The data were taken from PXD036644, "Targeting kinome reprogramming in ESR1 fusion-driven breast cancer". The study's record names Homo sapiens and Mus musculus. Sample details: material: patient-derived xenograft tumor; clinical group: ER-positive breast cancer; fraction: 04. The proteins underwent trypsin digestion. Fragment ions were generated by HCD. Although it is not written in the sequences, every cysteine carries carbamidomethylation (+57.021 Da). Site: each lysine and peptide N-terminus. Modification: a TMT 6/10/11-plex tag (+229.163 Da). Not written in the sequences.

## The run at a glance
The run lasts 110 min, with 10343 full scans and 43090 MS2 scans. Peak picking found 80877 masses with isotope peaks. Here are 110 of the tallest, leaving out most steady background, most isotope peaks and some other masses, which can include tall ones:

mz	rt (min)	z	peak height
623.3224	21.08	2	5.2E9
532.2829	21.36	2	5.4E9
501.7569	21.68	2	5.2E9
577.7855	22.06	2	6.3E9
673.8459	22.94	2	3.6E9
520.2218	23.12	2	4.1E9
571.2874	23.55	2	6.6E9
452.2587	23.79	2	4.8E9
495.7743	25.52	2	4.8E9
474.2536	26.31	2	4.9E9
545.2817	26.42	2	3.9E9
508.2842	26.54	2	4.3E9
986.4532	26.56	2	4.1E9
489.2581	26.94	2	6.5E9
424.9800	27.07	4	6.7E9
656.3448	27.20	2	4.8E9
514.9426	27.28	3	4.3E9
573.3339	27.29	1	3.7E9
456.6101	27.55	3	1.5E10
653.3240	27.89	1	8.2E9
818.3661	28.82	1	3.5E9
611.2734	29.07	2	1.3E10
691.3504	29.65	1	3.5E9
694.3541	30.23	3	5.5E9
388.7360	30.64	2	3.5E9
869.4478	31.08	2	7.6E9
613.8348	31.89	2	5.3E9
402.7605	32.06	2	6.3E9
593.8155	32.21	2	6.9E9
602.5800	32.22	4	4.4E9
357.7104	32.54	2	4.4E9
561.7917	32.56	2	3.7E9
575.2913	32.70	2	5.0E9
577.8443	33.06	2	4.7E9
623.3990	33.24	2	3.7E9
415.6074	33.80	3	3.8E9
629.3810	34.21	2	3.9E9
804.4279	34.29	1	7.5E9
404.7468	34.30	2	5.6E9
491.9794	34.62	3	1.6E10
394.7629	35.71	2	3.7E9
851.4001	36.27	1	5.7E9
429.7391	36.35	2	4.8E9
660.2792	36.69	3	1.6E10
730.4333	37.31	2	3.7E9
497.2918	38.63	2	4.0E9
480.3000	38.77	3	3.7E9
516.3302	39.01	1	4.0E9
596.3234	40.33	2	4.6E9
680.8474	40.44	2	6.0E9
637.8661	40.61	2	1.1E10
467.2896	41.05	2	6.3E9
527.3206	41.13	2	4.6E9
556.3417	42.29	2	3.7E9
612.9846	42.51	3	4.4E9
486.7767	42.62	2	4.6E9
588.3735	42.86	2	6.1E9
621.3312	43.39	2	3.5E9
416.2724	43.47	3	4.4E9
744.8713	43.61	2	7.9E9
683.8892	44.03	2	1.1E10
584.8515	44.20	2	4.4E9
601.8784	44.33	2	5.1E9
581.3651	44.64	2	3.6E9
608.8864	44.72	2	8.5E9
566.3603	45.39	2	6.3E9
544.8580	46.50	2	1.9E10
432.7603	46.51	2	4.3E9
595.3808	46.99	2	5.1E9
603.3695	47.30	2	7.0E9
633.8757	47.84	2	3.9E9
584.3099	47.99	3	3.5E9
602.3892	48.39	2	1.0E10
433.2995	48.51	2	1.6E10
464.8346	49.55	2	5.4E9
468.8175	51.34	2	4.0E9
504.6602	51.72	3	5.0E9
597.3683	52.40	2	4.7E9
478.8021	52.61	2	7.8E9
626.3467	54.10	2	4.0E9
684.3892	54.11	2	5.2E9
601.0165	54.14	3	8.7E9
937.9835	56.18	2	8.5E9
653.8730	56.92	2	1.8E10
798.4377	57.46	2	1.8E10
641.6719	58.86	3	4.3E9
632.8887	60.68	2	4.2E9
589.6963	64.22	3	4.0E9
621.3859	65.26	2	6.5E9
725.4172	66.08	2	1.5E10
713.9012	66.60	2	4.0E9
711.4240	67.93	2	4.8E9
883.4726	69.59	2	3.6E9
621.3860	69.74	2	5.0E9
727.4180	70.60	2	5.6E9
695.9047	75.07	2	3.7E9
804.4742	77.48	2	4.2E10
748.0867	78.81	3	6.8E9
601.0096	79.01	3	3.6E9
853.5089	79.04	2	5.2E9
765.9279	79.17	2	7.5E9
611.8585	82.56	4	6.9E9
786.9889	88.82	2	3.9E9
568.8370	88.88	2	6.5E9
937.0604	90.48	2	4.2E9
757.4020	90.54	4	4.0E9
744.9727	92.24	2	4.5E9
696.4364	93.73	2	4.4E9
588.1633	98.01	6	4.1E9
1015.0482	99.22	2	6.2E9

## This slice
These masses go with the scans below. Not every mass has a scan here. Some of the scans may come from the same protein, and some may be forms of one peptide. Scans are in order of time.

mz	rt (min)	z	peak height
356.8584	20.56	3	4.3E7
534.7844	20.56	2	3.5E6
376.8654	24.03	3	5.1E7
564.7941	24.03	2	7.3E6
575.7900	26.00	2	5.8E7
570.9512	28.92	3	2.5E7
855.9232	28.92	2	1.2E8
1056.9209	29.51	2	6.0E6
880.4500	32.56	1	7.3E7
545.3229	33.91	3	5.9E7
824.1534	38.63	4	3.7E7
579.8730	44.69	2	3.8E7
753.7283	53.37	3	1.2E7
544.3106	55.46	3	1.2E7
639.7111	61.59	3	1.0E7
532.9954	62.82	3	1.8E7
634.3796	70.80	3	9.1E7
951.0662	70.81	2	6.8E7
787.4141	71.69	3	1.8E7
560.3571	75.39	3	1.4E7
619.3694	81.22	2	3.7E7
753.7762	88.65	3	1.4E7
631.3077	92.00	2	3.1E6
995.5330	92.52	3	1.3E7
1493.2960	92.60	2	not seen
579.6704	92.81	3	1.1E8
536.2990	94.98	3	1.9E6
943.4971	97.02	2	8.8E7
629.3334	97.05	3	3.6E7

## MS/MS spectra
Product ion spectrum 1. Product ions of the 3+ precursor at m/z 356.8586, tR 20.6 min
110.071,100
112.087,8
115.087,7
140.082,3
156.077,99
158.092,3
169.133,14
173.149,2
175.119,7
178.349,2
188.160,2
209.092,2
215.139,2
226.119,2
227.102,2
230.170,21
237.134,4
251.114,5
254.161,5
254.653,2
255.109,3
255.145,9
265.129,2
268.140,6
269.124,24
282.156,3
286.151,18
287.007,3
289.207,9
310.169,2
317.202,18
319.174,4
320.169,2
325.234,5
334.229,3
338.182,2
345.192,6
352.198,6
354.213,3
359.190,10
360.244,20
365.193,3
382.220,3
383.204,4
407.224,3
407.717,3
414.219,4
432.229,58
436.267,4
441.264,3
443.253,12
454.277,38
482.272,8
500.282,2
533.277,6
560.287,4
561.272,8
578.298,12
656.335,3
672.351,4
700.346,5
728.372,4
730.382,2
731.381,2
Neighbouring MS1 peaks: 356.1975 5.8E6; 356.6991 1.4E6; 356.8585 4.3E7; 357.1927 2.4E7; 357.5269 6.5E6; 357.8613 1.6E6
Ions assigned:
y1	156.077
y2	255.145
y3	352.198
y4++	254.653
y5++	319.174
b1	317.202
b2	432.229
b3	561.272
b4++	359.190
b5++	407.717
y2-H2O	237.134
y5-H2O++	310.169
b2-H2O	414.219
b4-NH3	700.346
a1	289.207
a3	533.277
RP internal	254.161
ER-H2O internal	268.140
ER internal	286.151
ERP-H2O internal	365.193
ERP internal	383.204
ERPV internal	482.272
imm. H	110.071
imm. R-NH3	112.087
cleaved tag	230.170
Potential peptides: {"SDERPVH": "99%"}
Source protein: E3 ubiquitin-protein ligase TRIM33 (TRIM33, Q9UPN9, Homo sapiens)

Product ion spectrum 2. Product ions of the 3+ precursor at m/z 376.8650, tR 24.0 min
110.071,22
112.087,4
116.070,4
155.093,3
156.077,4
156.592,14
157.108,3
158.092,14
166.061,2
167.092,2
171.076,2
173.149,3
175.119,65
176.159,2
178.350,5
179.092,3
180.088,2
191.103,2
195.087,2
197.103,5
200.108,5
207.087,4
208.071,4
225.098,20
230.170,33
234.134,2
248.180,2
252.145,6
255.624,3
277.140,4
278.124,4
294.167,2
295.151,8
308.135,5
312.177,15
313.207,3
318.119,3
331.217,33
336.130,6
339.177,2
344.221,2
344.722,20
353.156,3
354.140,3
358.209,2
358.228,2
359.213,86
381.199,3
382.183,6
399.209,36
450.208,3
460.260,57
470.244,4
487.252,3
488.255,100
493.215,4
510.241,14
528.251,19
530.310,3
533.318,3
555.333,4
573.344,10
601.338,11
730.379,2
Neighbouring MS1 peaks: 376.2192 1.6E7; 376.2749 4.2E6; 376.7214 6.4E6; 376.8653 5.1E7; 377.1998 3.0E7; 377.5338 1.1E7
Ions assigned:
y1	175.119
y2	312.177
y2++	156.592
y3	399.209
y3++	200.108
y4	528.251
b1	359.213
b2	488.255
b3	601.338
b4	730.379
y1-H2O	157.108
y1-NH3	158.092
y2-H2O	294.167
y2-NH3	295.151
y3-H2O	381.199
y3-NH3	382.183
y3-H2O++	191.103
y4-H2O	510.241
y4-H2O++	255.624
b2-H2O	470.244
a1	331.217
a2	460.260
a3	573.344
SH-CO internal	197.103
SH-H2O internal	207.087
SH internal	225.098
ESH-H2O internal	336.130
ESH internal	354.140
imm. H	110.071
imm. R-NH3	112.087
cleaved tag	230.170
Potential peptides: {"EELESHR": "99%"}
Source protein: Sodium bicarbonate cotransporter 3 (SLC4A7, Q9Y6M7, Homo sapiens)

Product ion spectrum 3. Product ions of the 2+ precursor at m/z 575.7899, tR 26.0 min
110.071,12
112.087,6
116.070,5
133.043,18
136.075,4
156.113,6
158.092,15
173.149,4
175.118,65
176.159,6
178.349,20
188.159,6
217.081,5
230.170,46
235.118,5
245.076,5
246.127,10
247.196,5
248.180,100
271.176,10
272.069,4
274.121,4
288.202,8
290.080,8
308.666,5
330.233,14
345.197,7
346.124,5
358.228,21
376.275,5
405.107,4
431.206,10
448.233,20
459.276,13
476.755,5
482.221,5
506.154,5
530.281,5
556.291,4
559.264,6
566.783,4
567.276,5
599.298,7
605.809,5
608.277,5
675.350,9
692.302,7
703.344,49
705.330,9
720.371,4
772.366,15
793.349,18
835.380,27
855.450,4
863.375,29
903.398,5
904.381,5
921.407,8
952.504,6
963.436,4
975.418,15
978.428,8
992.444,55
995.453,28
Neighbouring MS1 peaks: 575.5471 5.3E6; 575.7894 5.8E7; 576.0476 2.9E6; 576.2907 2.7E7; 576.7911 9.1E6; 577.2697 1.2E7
Ions assigned:
y1	175.118
y2	288.202
y3	448.233
y5	692.302
y6	793.349
b1	358.228
b2	459.276
b4	703.344
b5	863.375
y1-NH3	158.092
y2-NH3	271.176
y3-NH3	431.206
y4-H2O	559.264
b3-H2O	556.291
a1	330.233
a4	675.350
a5	835.380
prec-H2O++	566.783
prec-NH3++	567.276
TDE internal	346.124
DEC internal	405.107
TDEC internal	506.154
imm. R-NH3	112.087
imm. C(cam)	133.043
cleaved tag	230.170
Potential peptides: {"QTDECIR": "95%"}
Source protein: Rho guanine nucleotide exchange factor 6 (ARHGEF6, Q15052, Homo sapiens)

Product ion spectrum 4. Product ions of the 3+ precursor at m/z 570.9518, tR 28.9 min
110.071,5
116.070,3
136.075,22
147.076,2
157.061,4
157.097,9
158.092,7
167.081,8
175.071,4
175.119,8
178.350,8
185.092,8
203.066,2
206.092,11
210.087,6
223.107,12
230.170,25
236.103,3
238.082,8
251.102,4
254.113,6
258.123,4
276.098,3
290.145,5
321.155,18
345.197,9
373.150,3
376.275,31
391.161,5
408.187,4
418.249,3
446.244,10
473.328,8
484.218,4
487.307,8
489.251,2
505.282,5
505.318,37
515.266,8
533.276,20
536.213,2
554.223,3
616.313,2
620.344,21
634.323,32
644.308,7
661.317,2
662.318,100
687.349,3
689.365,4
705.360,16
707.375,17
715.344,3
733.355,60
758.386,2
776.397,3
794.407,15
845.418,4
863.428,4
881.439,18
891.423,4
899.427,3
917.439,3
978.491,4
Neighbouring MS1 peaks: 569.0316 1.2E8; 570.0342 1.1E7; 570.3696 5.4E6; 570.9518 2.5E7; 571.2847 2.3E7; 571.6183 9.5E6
Ions assigned:
y1	376.275
y2	505.318
y3	620.344
y4	707.375
y5	794.407
y6	881.439
y7	978.491
b1	345.197
b2	446.244
b3	533.276
b4	662.318
b5	733.355
b7	917.439
y2-H2O	487.307
y4-H2O	689.365
y5-H2O	776.397
y6-H2O	863.428
b3-H2O	515.266
b4-H2O	644.308
b5-H2O	715.344
b7-H2O	899.427
a2	418.249
a3	505.282
a4	634.323
a5	705.360
SS-CO internal	147.076
SS-H2O internal	157.061
PS-CO internal	157.097
PS-H2O internal	167.081
SS internal	175.071
PS internal	185.092
SD internal	203.066
cleaved tag	230.170
Potential peptides: {"DTSEAPSSSDEK": "99%"}
Source protein: E3 ubiquitin-protein ligase TRIM33 (TRIM33, Q9UPN9, Homo sapiens)

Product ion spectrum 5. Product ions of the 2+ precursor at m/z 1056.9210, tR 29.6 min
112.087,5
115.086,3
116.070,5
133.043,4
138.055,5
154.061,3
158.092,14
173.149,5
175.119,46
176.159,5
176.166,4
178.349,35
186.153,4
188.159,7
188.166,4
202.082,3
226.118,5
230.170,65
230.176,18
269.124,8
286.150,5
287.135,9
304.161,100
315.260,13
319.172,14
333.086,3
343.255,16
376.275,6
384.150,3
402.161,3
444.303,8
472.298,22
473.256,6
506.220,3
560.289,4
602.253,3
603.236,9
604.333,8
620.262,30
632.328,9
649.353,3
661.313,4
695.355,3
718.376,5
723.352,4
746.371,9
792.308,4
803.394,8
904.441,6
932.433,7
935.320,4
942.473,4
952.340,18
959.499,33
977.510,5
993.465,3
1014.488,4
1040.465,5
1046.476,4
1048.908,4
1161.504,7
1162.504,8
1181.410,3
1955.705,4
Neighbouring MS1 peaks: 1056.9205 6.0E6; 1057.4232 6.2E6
Ions assigned:
y1	175.119
y2	304.161
y4	506.220
y5	620.262
y7	792.308
y8	952.340
y10	1181.410
b1	343.255
b2	472.298
b3	632.328
b4	746.371
b5	803.394
b6	932.433
b7	1046.476
b8	1161.504
y1-NH3	158.092
y2-H2O	286.150
y2-NH3	287.135
y3-NH3	402.161
y5-H2O	602.253
y5-NH3	603.236
y8-NH3	935.320
a1	315.260
a2	444.303
a3	604.333
a4	718.376
a6	904.441
NS internal	202.082
DCG internal	333.086
imm. R-NH3	112.087
imm. C(cam)	133.043
cleaved tag	230.170
b8 13C	1162.504
Potential peptides: {"LECNGENDCGDNSDER": "99%"}
Source protein: Complement component C6 (C6, P13671, Homo sapiens)

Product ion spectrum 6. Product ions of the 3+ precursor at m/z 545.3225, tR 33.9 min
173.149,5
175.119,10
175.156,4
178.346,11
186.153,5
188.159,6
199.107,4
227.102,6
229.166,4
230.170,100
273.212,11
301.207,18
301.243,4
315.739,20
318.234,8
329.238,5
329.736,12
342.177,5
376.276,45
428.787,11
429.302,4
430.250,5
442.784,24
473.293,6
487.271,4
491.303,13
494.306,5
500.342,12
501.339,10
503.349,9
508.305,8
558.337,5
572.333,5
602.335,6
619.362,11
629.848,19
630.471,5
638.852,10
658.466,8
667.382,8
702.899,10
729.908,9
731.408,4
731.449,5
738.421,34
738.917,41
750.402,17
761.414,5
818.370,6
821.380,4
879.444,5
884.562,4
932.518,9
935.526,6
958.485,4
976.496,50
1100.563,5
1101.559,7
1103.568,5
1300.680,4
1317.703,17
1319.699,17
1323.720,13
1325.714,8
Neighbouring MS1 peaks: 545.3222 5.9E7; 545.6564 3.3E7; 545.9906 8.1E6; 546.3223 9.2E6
Ions assigned:
y1	376.276
y2	491.303
y3	619.362
y4	750.402
y5	879.444
y6	976.496
y7++	667.382
b1	301.207
b2	658.466
b2++	329.736
b4	884.562
b4++	442.784
b5++	508.305
b6++	572.333
b7++	629.848
y2-H2O	473.293
y3-NH3	602.335
y6-H2O	958.485
a1	273.212
a2	630.471
cleaved tag	230.170
Potential peptides: {"AKPEMQDK": "99%"}
Source protein: Intersectin-1 (Itsn1, Q9Z0R4, Mus musculus)

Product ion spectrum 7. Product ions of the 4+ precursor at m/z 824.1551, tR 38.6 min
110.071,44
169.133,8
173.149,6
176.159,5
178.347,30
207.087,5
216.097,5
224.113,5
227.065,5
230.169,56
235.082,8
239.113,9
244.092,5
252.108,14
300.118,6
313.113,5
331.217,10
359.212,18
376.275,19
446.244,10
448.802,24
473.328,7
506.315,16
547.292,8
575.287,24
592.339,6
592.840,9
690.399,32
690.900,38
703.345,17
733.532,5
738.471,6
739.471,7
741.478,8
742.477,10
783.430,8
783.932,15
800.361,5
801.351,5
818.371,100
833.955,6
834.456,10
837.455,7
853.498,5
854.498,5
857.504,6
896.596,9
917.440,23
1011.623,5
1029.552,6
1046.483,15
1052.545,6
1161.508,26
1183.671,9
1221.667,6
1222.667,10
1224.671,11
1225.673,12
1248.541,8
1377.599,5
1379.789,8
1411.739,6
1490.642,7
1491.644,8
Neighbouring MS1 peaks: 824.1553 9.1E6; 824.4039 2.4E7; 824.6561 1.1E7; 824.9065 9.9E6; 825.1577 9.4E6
Ions assigned:
y1	376.275
y2	733.532
y3	896.596
y3++	448.802
y4	1011.623
y4++	506.315
y6	1183.671
y6++	592.339
y8	1379.789
y8++	690.399
y10++	783.430
y11++	833.955
b1	359.212
b2	446.244
b3	575.287
b4	703.345
b5	818.371
b6	917.440
b7	1046.483
b8	1161.508
b9	1248.541
b11	1490.642
b5-H2O	800.361
b5-NH3	801.351
a1	331.217
a3	547.292
SQ internal	216.097
NH-CO internal	224.113
HT internal	239.113
QD internal	244.092
NH internal	252.108
imm. H	110.071
cleaved tag	230.169
y8++ 13C	690.900
y11++ 13C	834.456
b11 13C	1491.644
Potential peptides: {"ESEQDVEDSQNHTGEPVGDDYKK": "99%"}
Source protein: Uncharacterized protein FAM241A (FAM241A, Q8N8J7, Homo sapiens)

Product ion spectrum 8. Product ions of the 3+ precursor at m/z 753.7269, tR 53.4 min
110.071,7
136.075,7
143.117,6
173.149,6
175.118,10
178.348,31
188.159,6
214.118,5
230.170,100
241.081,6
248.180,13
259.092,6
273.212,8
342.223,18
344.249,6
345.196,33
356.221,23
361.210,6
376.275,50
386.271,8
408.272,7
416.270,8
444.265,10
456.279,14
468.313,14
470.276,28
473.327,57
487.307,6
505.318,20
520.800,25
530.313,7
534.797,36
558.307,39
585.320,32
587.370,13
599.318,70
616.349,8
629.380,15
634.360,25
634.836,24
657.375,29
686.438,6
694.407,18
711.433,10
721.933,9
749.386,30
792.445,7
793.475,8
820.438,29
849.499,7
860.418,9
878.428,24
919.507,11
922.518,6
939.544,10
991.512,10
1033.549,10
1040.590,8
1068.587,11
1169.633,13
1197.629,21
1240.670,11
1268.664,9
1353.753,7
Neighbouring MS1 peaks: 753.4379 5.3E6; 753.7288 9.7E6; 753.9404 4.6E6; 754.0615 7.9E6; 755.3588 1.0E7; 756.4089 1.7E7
Ions assigned:
y1	376.275
y2	505.318
y3	634.360
y4	749.386
y5	878.428
y6	991.512
b1	386.271
b4	711.433
b4++	356.221
b6	939.544
b6++	470.276
b7	1068.587
b7++	534.797
b8	1197.629
b8++	599.318
b9	1268.664
b9++	634.836
y2-H2O	487.307
y3-H2O	616.349
y5-H2O	860.418
b2-NH3	468.313
b4-NH3	694.407
b5-NH3	793.475
b6-NH3	922.518
a7	1040.590
a8	1169.633
a9	1240.670
EE-H2O internal	241.081
EE internal	259.092
cleaved tag	230.170
Potential peptides: {"RVPEVEEEALEDEEK": "99%"}
Source protein: U4/U6.U5 tri-snRNP-associated protein 1 (Sart1, Q9Z315, Mus musculus)

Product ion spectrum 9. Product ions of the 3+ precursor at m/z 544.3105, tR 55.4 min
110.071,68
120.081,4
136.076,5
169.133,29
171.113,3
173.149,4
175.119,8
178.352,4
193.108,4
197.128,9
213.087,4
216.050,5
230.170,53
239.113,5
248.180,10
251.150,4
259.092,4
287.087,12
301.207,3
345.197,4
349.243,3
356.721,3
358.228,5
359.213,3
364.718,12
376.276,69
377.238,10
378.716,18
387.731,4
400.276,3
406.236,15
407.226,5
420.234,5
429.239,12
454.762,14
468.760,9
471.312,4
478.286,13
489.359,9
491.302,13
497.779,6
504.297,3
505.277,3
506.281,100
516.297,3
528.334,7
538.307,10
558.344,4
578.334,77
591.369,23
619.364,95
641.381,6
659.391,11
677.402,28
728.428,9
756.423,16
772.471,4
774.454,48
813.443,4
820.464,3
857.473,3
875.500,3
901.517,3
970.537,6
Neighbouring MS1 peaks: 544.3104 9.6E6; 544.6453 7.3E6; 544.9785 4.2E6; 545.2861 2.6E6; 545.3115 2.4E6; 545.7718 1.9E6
Ions assigned:
y1	376.276
y2	491.302
y3	578.334
y4	677.402
y5	774.454
y5++	387.731
y6	875.500
b1	377.238
b2	506.281
b3	619.364
b4	756.423
b4++	378.716
b5	857.473
b5++	429.239
y4-H2O	659.391
y7-H2O++	497.779
b5-H2O++	420.234
b6-H2O++	468.760
a1	349.243
a2	478.286
a3	591.369
a4	728.428
prec-H2O+++	538.307
PV-CO internal	169.133
PV internal	197.128
HT internal	239.113
IH internal	251.150
imm. H	110.071
imm. F	120.081
cleaved tag	230.170
Potential peptides: {"FEIHTPVSDK": "99%"}
Source protein: Transcription termination factor 1 (TTF1, Q15361, Homo sapiens)

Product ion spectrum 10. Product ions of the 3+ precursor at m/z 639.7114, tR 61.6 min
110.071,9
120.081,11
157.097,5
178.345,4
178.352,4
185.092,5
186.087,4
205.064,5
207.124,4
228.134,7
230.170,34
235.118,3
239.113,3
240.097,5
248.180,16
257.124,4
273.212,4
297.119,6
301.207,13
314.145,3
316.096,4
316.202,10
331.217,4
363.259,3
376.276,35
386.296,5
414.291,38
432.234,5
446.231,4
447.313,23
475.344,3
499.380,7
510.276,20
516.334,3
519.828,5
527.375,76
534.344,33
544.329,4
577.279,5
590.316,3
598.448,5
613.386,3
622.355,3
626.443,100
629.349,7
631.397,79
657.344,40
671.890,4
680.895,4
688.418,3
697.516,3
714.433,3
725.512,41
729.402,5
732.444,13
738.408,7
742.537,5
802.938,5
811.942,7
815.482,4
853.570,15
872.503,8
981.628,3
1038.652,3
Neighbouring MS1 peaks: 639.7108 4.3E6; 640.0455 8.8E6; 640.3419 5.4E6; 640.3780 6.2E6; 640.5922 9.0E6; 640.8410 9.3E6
Ions assigned:
y1	376.276
y2	447.313
y3	534.344
y4	631.397
y4++	316.202
y5	732.444
b1	301.207
b2	414.291
b3	527.375
b4	626.443
b5	725.512
b6	853.570
b7	981.628
b8	1038.652
y3-H2O	516.334
y4-H2O	613.386
y5-H2O	714.433
y6-CH4SO	815.482
y7-CH4SO	872.503
a1	273.212
a2	386.296
a3	499.380
a4	598.448
a5	697.516
PS-CO internal	157.097
PS internal	185.092
QG internal	186.087
GM[+15.9949] internal	205.064
VQ internal	228.134
QQ internal	257.124
QQG internal	314.145
cleaved tag	230.170
Potential peptides: {"ALIVVQQGM[+15.9949]TPSAK": "99%"}
Source protein: DNA-directed RNA polymerases I, II, and III subunit RPABC1 (Polr2e, Q80UW8, Mus musculus)

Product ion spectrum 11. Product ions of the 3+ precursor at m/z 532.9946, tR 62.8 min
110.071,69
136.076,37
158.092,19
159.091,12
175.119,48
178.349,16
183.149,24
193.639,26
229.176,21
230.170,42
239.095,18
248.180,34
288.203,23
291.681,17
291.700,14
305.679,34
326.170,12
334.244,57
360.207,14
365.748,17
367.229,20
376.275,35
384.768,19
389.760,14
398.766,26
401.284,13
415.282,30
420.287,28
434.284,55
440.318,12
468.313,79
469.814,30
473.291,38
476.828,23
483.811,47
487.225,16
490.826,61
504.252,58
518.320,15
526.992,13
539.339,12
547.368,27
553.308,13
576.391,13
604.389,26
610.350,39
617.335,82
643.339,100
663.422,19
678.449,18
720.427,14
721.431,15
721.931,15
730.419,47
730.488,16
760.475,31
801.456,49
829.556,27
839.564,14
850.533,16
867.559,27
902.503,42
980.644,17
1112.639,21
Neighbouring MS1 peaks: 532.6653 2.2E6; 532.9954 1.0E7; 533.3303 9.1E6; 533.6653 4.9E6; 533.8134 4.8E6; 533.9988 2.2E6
Ions assigned:
y1	175.119
y4	504.252
y5	617.335
y6	730.419
y7	801.456
y8	902.503
y10	1112.639
b1++	193.639
b3++	291.700
b5++	398.766
b6	867.559
b6++	434.284
b7	980.644
b7++	490.826
b8++	547.368
b9++	604.389
y1-NH3	158.092
y4-NH3	487.225
b2-NH3	468.313
b4-NH3	678.449
b5-H2O++	389.760
b6-NH3	850.533
a6	839.564
prec-H2O+++	526.992
cleaved tag	230.170
Potential peptides: {"RVPLTALLNQSR": "99%"}
Source protein: Isoform 1 of TRIO and F-actin-binding protein (TRIOBP, Q9H2D6-5, Homo sapiens) (or a close relative)

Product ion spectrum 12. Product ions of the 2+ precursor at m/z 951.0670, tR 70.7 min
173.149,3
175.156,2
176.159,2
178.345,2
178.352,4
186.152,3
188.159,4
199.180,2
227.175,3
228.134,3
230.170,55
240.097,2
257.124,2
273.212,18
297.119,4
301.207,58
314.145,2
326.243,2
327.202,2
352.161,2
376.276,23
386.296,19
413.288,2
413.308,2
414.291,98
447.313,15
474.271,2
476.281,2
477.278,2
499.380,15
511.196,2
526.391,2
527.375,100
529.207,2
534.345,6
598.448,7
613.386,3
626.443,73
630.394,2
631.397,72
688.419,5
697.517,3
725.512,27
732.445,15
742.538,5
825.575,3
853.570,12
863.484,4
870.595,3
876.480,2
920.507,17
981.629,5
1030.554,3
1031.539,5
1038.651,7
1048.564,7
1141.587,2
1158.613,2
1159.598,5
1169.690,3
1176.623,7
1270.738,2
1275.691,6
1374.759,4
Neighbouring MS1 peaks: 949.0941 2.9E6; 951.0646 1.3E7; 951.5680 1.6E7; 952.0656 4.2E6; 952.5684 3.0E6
Compared with scan 10, the neutral mass is about 15.99 Da lighter. Shared peaks include scan 10's b6, b7, b8, y1, y2, y3, y4 and y5.
Ions assigned:
y1	376.276
y2	447.313
y3	534.345
y4	631.397
y5	732.445
y6	863.484
y7	920.507
y8	1048.564
y9	1176.623
y10	1275.691
y11	1374.759
b1	301.207
b2	414.291
b3	527.375
b4	626.443
b5	725.512
b6	853.570
b7	981.629
b8	1038.651
b9	1169.690
b10	1270.738
y4-H2O	613.386
y8-H2O	1030.554
y8-NH3	1031.539
y9-H2O	1158.613
y9-NH3	1159.598
a1	273.212
a2	386.296
a3	499.380
a4	598.448
a5	697.517
a6	825.575
LI-CO internal	199.180
LI internal	227.175
VQ internal	228.134
QQ internal	257.124
QQG internal	314.145
LIV internal	326.243
VVQ internal	327.202
cleaved tag	230.170
Potential peptides: {"ALIVVQQGMTPSAK": "99%"}
Source protein: DNA-directed RNA polymerases I, II, and III subunit RPABC1 (Polr2e, Q80UW8, Mus musculus)

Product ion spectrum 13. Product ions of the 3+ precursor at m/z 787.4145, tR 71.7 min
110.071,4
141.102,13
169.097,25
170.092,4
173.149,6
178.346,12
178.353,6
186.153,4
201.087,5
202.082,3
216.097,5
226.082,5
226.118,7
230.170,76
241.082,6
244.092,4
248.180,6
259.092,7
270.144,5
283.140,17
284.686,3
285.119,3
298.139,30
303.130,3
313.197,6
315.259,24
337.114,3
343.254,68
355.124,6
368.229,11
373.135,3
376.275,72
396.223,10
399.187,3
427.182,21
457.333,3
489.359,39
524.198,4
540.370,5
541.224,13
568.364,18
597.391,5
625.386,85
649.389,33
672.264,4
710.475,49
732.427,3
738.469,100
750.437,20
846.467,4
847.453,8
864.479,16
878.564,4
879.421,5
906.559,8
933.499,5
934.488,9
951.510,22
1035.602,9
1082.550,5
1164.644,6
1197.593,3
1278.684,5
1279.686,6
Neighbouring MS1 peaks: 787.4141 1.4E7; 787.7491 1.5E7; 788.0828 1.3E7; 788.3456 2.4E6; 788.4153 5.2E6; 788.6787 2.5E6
Ions assigned:
y1	376.275
y2	489.359
y3	649.389
y4	750.437
y5	864.479
y6	951.510
y7	1082.550
b1	343.254
b3	568.364
b4	625.386
b5	738.469
b7	906.559
b8	1035.602
b9	1164.644
b10	1278.684
y4-H2O	732.427
y5-H2O	846.467
y5-NH3	847.453
y6-H2O	933.499
y6-NH3	934.488
a1	315.259
a3	540.370
a4	597.391
a5	710.475
a7	878.564
PA-CO internal	141.102
PA internal	169.097
AE internal	201.087
SN internal	202.082
NT internal	216.097
EN-H2O internal	226.082
PQ internal	226.118
EE-H2O internal	241.082
EN internal	244.092
EE internal	259.092
PQG internal	283.140
SNT-H2O internal	285.119
PAE internal	298.139
SNT internal	303.130
EEN-H2O internal	355.124
EEN internal	373.135
PQGL internal	396.223
PAEE internal	427.182
PAEEN internal	541.224
PAEENM internal	672.264
cleaved tag	230.170
b10 13C	1279.686
Potential peptides: {"LPQGLPAEENMSNTCLK": "99%"}
Source protein: Large ribosomal subunit protein uL30m (MRPL30, Q8TCC3, Homo sapiens)

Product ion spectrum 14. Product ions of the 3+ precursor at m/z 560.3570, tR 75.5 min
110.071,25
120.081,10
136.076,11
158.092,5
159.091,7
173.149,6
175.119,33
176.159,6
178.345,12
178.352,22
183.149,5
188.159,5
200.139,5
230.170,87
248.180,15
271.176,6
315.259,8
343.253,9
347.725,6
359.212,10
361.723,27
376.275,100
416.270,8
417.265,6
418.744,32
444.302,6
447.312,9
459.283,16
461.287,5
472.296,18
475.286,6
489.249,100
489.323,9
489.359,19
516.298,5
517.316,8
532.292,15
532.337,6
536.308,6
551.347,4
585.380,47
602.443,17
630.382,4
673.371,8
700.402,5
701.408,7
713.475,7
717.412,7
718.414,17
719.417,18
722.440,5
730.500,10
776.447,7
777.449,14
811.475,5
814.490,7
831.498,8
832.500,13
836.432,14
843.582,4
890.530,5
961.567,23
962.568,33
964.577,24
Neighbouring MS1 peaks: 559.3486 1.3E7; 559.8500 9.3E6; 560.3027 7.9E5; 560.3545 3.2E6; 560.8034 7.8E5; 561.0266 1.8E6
Ions assigned:
y1	376.275
y2	489.359
y3	602.443
y4	730.500
y5	843.582
b1	359.212
b2	472.296
b3	585.380
b4	722.440
b4++	361.723
b5++	418.744
b6++	475.286
y4-NH3	713.475
a2	444.302
imm. H	110.071
cleaved tag	230.170
Potential peptides: {"ELLHNIQLLK": "50%", "EILHNIQLLK": "50%"}
The sequence fits with Ile and with Leu.
Source protein: Progesterone-induced-blocking factor 1 (PIBF1, Q8WXW3, Homo sapiens)

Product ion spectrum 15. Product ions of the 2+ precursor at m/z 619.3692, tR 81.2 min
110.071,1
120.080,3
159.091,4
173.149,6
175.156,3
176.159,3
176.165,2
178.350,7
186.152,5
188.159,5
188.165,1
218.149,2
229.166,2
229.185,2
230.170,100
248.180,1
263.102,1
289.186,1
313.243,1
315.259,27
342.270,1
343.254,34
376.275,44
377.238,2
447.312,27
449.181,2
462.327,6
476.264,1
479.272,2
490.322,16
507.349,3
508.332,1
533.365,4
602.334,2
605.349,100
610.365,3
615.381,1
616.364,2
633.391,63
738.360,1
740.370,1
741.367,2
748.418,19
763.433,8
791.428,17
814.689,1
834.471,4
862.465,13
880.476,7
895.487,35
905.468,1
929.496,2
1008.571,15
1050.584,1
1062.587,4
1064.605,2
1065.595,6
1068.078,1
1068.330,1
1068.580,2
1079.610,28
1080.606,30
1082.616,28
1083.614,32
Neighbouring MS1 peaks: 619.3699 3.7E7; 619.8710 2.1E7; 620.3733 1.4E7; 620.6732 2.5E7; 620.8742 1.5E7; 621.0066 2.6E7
Ions assigned: -
Potential peptides: none found

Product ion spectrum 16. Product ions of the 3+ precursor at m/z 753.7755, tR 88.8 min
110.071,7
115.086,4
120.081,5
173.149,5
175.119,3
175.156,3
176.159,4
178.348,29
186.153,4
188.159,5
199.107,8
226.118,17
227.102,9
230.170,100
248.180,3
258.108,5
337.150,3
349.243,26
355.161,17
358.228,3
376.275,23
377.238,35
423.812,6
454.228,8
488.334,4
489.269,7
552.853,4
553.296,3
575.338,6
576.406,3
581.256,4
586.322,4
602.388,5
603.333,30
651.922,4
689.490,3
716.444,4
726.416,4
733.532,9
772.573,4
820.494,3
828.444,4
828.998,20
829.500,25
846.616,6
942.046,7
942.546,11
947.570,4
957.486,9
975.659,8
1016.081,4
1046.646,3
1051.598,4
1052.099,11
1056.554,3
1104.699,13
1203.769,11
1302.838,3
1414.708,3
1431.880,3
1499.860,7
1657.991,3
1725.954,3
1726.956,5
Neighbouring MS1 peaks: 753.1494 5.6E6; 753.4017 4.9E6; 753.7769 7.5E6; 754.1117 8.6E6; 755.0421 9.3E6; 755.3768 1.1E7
Ions assigned:
y1	376.275
y2	733.532
y3	846.616
y3++	423.812
y4	975.659
y4++	488.334
y5	1104.699
y5++	552.853
y6	1203.769
y6++	602.388
y7	1302.838
y7++	651.922
y8	1431.880
y8++	716.444
y10++	828.998
y12++	942.046
b1	377.238
b3	603.333
b5	828.444
b6	957.486
b7	1056.554
y10-NH3++	820.494
a1	349.243
a3	575.338
PE-CO internal	199.107
PQ internal	226.118
PE internal	227.102
QE internal	258.108
EPQ-H2O internal	337.150
EPQ internal	355.161
PQEV internal	454.228
PQEVV internal	553.296
PEPQE internal	581.256
imm. F	120.081
cleaved tag	230.170
y10++ 13C	829.500
y12++ 13C	942.546
Potential peptides: {"FPEPQEVVEELKK": "99%"}
Source protein: Selenoprotein H (SELENOH, Q8IZQ5, Homo sapiens)

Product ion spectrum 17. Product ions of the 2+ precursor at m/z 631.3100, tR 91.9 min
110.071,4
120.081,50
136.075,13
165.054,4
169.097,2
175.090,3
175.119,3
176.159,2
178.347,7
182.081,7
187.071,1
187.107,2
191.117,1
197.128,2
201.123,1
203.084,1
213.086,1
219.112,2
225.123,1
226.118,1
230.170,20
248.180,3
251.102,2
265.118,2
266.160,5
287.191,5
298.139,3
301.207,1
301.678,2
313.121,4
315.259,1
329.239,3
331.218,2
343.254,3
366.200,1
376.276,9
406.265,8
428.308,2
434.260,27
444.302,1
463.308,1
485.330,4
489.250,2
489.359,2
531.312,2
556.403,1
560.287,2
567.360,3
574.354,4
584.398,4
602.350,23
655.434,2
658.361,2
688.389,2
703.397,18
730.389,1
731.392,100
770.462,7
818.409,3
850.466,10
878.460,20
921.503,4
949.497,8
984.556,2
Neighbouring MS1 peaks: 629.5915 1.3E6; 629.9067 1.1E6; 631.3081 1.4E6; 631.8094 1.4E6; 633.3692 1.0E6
Ions assigned:
y1	182.081
y2	313.121
b1	287.191
b2	434.260
b3	531.312
b4	602.350
b5	731.392
b6	878.460
b7	949.497
a2	406.265
a4	574.354
a5	703.397
a6	850.466
a7	921.503
PA internal	169.097
AM-CO internal	175.090
FA-CO internal	191.117
AM internal	203.084
FA internal	219.112
PAE internal	298.139
imm. F	120.081
imm. Y	136.075
cleaved tag	230.170
Potential peptides: {"GFPAEFAMY": "99%"}
Source protein: Casein kinase I isoform alpha-like (CSNK1A1L, Q8N752, Homo sapiens) (or a close relative)

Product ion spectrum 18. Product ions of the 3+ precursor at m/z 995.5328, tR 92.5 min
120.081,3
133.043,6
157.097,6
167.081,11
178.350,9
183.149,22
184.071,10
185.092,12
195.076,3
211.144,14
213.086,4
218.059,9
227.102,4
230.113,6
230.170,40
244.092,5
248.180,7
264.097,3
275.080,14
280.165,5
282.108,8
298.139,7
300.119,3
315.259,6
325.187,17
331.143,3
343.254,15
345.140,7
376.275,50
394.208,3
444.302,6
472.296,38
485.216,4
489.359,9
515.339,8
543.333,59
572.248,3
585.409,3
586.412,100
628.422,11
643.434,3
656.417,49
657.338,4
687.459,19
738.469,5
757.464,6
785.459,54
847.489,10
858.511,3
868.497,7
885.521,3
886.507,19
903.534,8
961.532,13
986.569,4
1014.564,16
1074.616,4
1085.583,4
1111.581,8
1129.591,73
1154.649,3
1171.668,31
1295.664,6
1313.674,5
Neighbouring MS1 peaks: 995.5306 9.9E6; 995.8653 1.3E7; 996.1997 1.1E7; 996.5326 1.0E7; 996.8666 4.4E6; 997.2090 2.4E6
Ions assigned:
y1	376.275
y2	489.359
y3	586.412
y4	687.459
y5	847.489
y6	961.532
y7	1074.616
y8	1171.668
b1	343.254
b2	472.296
b3	543.333
b4	656.417
b5	785.459
b6	886.507
b7	1014.564
b8	1129.591
b10	1313.674
y8-NH3	1154.649
b6-H2O	868.497
b8-H2O	1111.581
b10-H2O	1295.664
a1	315.259
a2	444.302
a3	515.339
a4	628.422
a5	757.464
a6	858.511
a7	986.569
PS-CO internal	157.097
PS-H2O internal	167.081
LP-CO internal	183.149
PS internal	185.092
LP internal	211.144
DP internal	213.086
GC internal	218.059
TQ internal	230.113
QD internal	244.092
NC internal	275.080
DPS-H2O internal	282.108
DPS internal	300.119
PLN internal	325.187
LGC internal	331.143
TQD internal	345.140
PLNC internal	485.216
PSLGCG internal	572.248
imm. C(cam)	133.043
cleaved tag	230.170
Potential peptides: {"LEAIETQDPSLGCGLPLNCTPIK": "99%"}
Source protein: Histone chaperone ASF1B (ASF1B, Q9NVP2, Homo sapiens)

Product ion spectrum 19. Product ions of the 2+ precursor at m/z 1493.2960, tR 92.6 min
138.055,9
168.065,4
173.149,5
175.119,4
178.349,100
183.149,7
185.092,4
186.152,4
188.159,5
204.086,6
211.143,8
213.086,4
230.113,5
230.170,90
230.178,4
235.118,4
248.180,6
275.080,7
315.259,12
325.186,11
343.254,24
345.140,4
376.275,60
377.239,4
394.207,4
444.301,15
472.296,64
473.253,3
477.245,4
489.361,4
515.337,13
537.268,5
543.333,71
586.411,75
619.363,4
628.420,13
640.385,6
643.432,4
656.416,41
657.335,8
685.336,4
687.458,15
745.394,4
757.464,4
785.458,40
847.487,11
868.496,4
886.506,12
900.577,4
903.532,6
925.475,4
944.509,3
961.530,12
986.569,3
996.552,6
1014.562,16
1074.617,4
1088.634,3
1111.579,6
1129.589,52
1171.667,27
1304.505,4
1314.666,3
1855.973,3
Ions assigned:
y1	376.275
y2	489.361
y3	586.411
y4	687.458
y5	847.487
y6	961.530
y7	1074.617
y8	1171.667
b1	343.254
b2	472.296
b3	543.333
b4	656.416
b5	785.458
b6	886.506
b7	1014.562
b8	1129.589
y6-NH3	944.509
b6-H2O	868.496
b7-H2O	996.552
b8-H2O	1111.579
a1	315.259
a2	444.301
a3	515.337
a4	628.420
a5	757.464
a7	986.569
LP-CO internal	183.149
PS internal	185.092
LP internal	211.143
DP internal	213.086
TQ internal	230.113
NC internal	275.080
PLN internal	325.186
TQD internal	345.140
cleaved tag	230.170
Potential peptides: {"LEAIETQDPSLGCGLPLNCTPIK isolated at M+1": "99%"}
Source protein: Histone chaperone ASF1B (ASF1B, Q9NVP2, Homo sapiens)

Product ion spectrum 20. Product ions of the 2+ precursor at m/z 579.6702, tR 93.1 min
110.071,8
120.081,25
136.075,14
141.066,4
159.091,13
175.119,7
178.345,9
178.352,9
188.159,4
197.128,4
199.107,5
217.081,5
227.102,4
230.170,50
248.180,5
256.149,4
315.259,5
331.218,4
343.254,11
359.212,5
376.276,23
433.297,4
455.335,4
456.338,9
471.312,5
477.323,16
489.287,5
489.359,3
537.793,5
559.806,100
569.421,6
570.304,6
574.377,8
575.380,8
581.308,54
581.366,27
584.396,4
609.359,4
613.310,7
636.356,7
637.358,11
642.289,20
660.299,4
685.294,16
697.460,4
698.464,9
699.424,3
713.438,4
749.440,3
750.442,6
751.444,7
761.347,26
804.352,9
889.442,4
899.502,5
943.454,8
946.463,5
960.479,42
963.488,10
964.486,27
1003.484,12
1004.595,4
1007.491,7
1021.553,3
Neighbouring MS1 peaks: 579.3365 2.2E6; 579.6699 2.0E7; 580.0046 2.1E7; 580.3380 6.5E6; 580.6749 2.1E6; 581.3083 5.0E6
Ions assigned: -
Potential peptides: unassigned

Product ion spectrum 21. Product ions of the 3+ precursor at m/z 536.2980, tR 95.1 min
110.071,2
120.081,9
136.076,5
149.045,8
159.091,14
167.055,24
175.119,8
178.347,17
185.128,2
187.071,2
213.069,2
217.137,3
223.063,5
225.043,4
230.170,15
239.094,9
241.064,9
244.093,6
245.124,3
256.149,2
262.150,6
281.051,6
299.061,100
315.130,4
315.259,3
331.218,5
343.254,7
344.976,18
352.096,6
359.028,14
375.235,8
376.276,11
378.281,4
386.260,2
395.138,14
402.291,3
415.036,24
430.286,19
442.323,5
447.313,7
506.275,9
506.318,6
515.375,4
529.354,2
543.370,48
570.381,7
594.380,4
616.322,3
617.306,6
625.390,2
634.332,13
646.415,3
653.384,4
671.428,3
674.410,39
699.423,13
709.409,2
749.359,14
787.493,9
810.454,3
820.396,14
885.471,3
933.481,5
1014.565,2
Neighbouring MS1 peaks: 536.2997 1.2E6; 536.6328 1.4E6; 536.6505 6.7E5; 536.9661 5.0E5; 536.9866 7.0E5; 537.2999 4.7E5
Ions assigned:
y1	175.119
y2	262.150
y3	375.235
y4	506.275
y5	634.332
y6	749.359
y7	820.396
y8	933.481
b1	331.218
b2	430.286
b3	543.370
b4	674.410
b5	787.493
y2-NH3	245.124
y5-H2O	616.322
y5-NH3	617.306
a2	402.291
a3	515.375
a4	646.415
ADQ internal	315.130
cleaved tag	230.170
Potential peptides: {"TVLMLADQMISR": "99%"}
Source protein: Casein kinase I isoform alpha-like (CSNK1A1L, Q8N752, Homo sapiens) (or a close relative)
Likely also present: LVQEVTDFAK (3+), giving y1 376.276, b2 442.323, y2 447.313, b3 570.381, y3 594.380, b4 699.423, y4 709.409, y5 810.454, b7 1014.565

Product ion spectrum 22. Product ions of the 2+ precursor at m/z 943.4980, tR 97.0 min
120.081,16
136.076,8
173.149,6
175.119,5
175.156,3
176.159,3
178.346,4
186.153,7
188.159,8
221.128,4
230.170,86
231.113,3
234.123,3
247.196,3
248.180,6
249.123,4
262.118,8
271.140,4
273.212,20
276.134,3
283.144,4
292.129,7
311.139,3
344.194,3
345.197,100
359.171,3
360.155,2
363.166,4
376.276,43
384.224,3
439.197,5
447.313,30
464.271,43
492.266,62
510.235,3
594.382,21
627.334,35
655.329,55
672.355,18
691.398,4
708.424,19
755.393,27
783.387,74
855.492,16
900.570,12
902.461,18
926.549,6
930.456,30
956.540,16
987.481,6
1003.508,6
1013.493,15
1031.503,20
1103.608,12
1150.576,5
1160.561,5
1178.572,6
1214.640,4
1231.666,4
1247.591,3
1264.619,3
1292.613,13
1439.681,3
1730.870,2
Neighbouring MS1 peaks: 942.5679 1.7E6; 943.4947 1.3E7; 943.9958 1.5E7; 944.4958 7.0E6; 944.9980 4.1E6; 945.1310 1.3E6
Ions assigned:
y1	376.276
y2	447.313
y3	594.382
y4	708.424
y5	855.492
y6	956.540
y7	1103.608
y8	1231.666
b1	345.197
b2	492.266
b3	655.329
b4	783.387
b5	930.456
b6	1031.503
b7	1178.572
b8	1292.613
b9	1439.681
y4-NH3	691.398
y8-NH3	1214.640
b6-H2O	1013.493
b7-H2O	1160.561
a2	464.271
a3	627.334
a4	755.393
a5	902.461
a6	1003.508
a7	1150.576
a8	1264.619
FT-CO internal	221.128
FT-H2O internal	231.113
FN-CO internal	234.123
FT internal	249.123
FN internal	262.118
QF internal	276.134
FY-CO internal	283.144
YQ internal	292.129
FY internal	311.139
TFN internal	363.166
FYQ internal	439.197
FTFN internal	510.235
imm. F	120.081
imm. Y	136.076
cleaved tag	230.170
Potential peptides: {"DFYQFTFNFAK": "99%"}
Source protein: DCN1-like protein 1 (DCUN1D1, Q96GG9, Homo sapiens)

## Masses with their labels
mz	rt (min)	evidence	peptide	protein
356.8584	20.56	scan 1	SDERPVH	TRIM33
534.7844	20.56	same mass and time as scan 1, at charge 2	SDERPVH	TRIM33
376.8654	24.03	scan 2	EELESHR	SLC4A7
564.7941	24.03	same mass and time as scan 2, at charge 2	EELESHR	SLC4A7
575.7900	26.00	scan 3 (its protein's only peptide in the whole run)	QTDECIR	ARHGEF6 (rests on one peptide)
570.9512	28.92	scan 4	DTSEAPSSSDEK	TRIM33
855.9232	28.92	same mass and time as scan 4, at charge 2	DTSEAPSSSDEK	TRIM33
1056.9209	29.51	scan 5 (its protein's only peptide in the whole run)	LECNGENDCGDNSDER	C6 (rests on one peptide)
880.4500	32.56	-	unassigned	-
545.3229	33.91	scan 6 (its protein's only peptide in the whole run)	AKPEMQDK	Itsn1 (rests on one peptide)
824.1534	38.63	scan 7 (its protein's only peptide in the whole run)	ESEQDVEDSQNHTGEPVGDDYKK	FAM241A (rests on one peptide)
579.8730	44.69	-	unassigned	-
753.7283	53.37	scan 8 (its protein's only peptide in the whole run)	RVPEVEEEALEDEEK	Sart1 (rests on one peptide)
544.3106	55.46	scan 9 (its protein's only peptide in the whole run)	FEIHTPVSDK	TTF1 (rests on one peptide)
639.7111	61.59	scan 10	ALIVVQQGM[+15.9949]TPSAK	Polr2e
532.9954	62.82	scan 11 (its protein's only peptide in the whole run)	RVPLTALLNQSR	TRIOBP (or a close relative) (rests on one peptide)
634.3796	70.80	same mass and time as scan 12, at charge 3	ALIVVQQGMTPSAK	Polr2e
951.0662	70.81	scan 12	ALIVVQQGMTPSAK	Polr2e
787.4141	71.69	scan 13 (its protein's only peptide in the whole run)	LPQGLPAEENMSNTCLK	MRPL30 (rests on one peptide)
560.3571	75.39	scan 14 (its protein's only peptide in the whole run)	ELLHNIQLLK (I or L uncertain)	PIBF1 (rests on one peptide)
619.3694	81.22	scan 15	unassigned	-
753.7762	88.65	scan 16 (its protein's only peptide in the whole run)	FPEPQEVVEELKK	SELENOH (rests on one peptide)
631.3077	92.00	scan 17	GFPAEFAMY	CSNK1A1L (or a close relative)
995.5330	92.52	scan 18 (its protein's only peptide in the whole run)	LEAIETQDPSLGCGLPLNCTPIK	ASF1B (rests on one peptide)
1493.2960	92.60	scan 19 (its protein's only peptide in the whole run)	LEAIETQDPSLGCGLPLNCTPIK isolated at M+1	ASF1B (rests on one peptide)
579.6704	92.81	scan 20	unassigned	-
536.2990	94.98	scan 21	TVLMLADQMISR	CSNK1A1L (or a close relative)
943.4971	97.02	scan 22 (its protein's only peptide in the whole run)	DFYQFTFNFAK	DCUN1D1 (rests on one peptide)
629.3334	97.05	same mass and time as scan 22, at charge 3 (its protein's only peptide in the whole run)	DFYQFTFNFAK	DCUN1D1 (rests on one peptide)

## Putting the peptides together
- Scans 1 and 4: 2 peptides of E3 ubiquitin-protein ligase TRIM33 (TRIM33, Q9UPN9, Homo sapiens). These scans cover residues 201-212 and 1119-1125 of its 1127 residues.
- Scans 17 and 21: 2 peptides of Casein kinase I isoform alpha-like (CSNK1A1L, Q8N752, Homo sapiens). These scans cover residues 112-123 and 251-259 of its 337 residues. Each could also come from a close relative.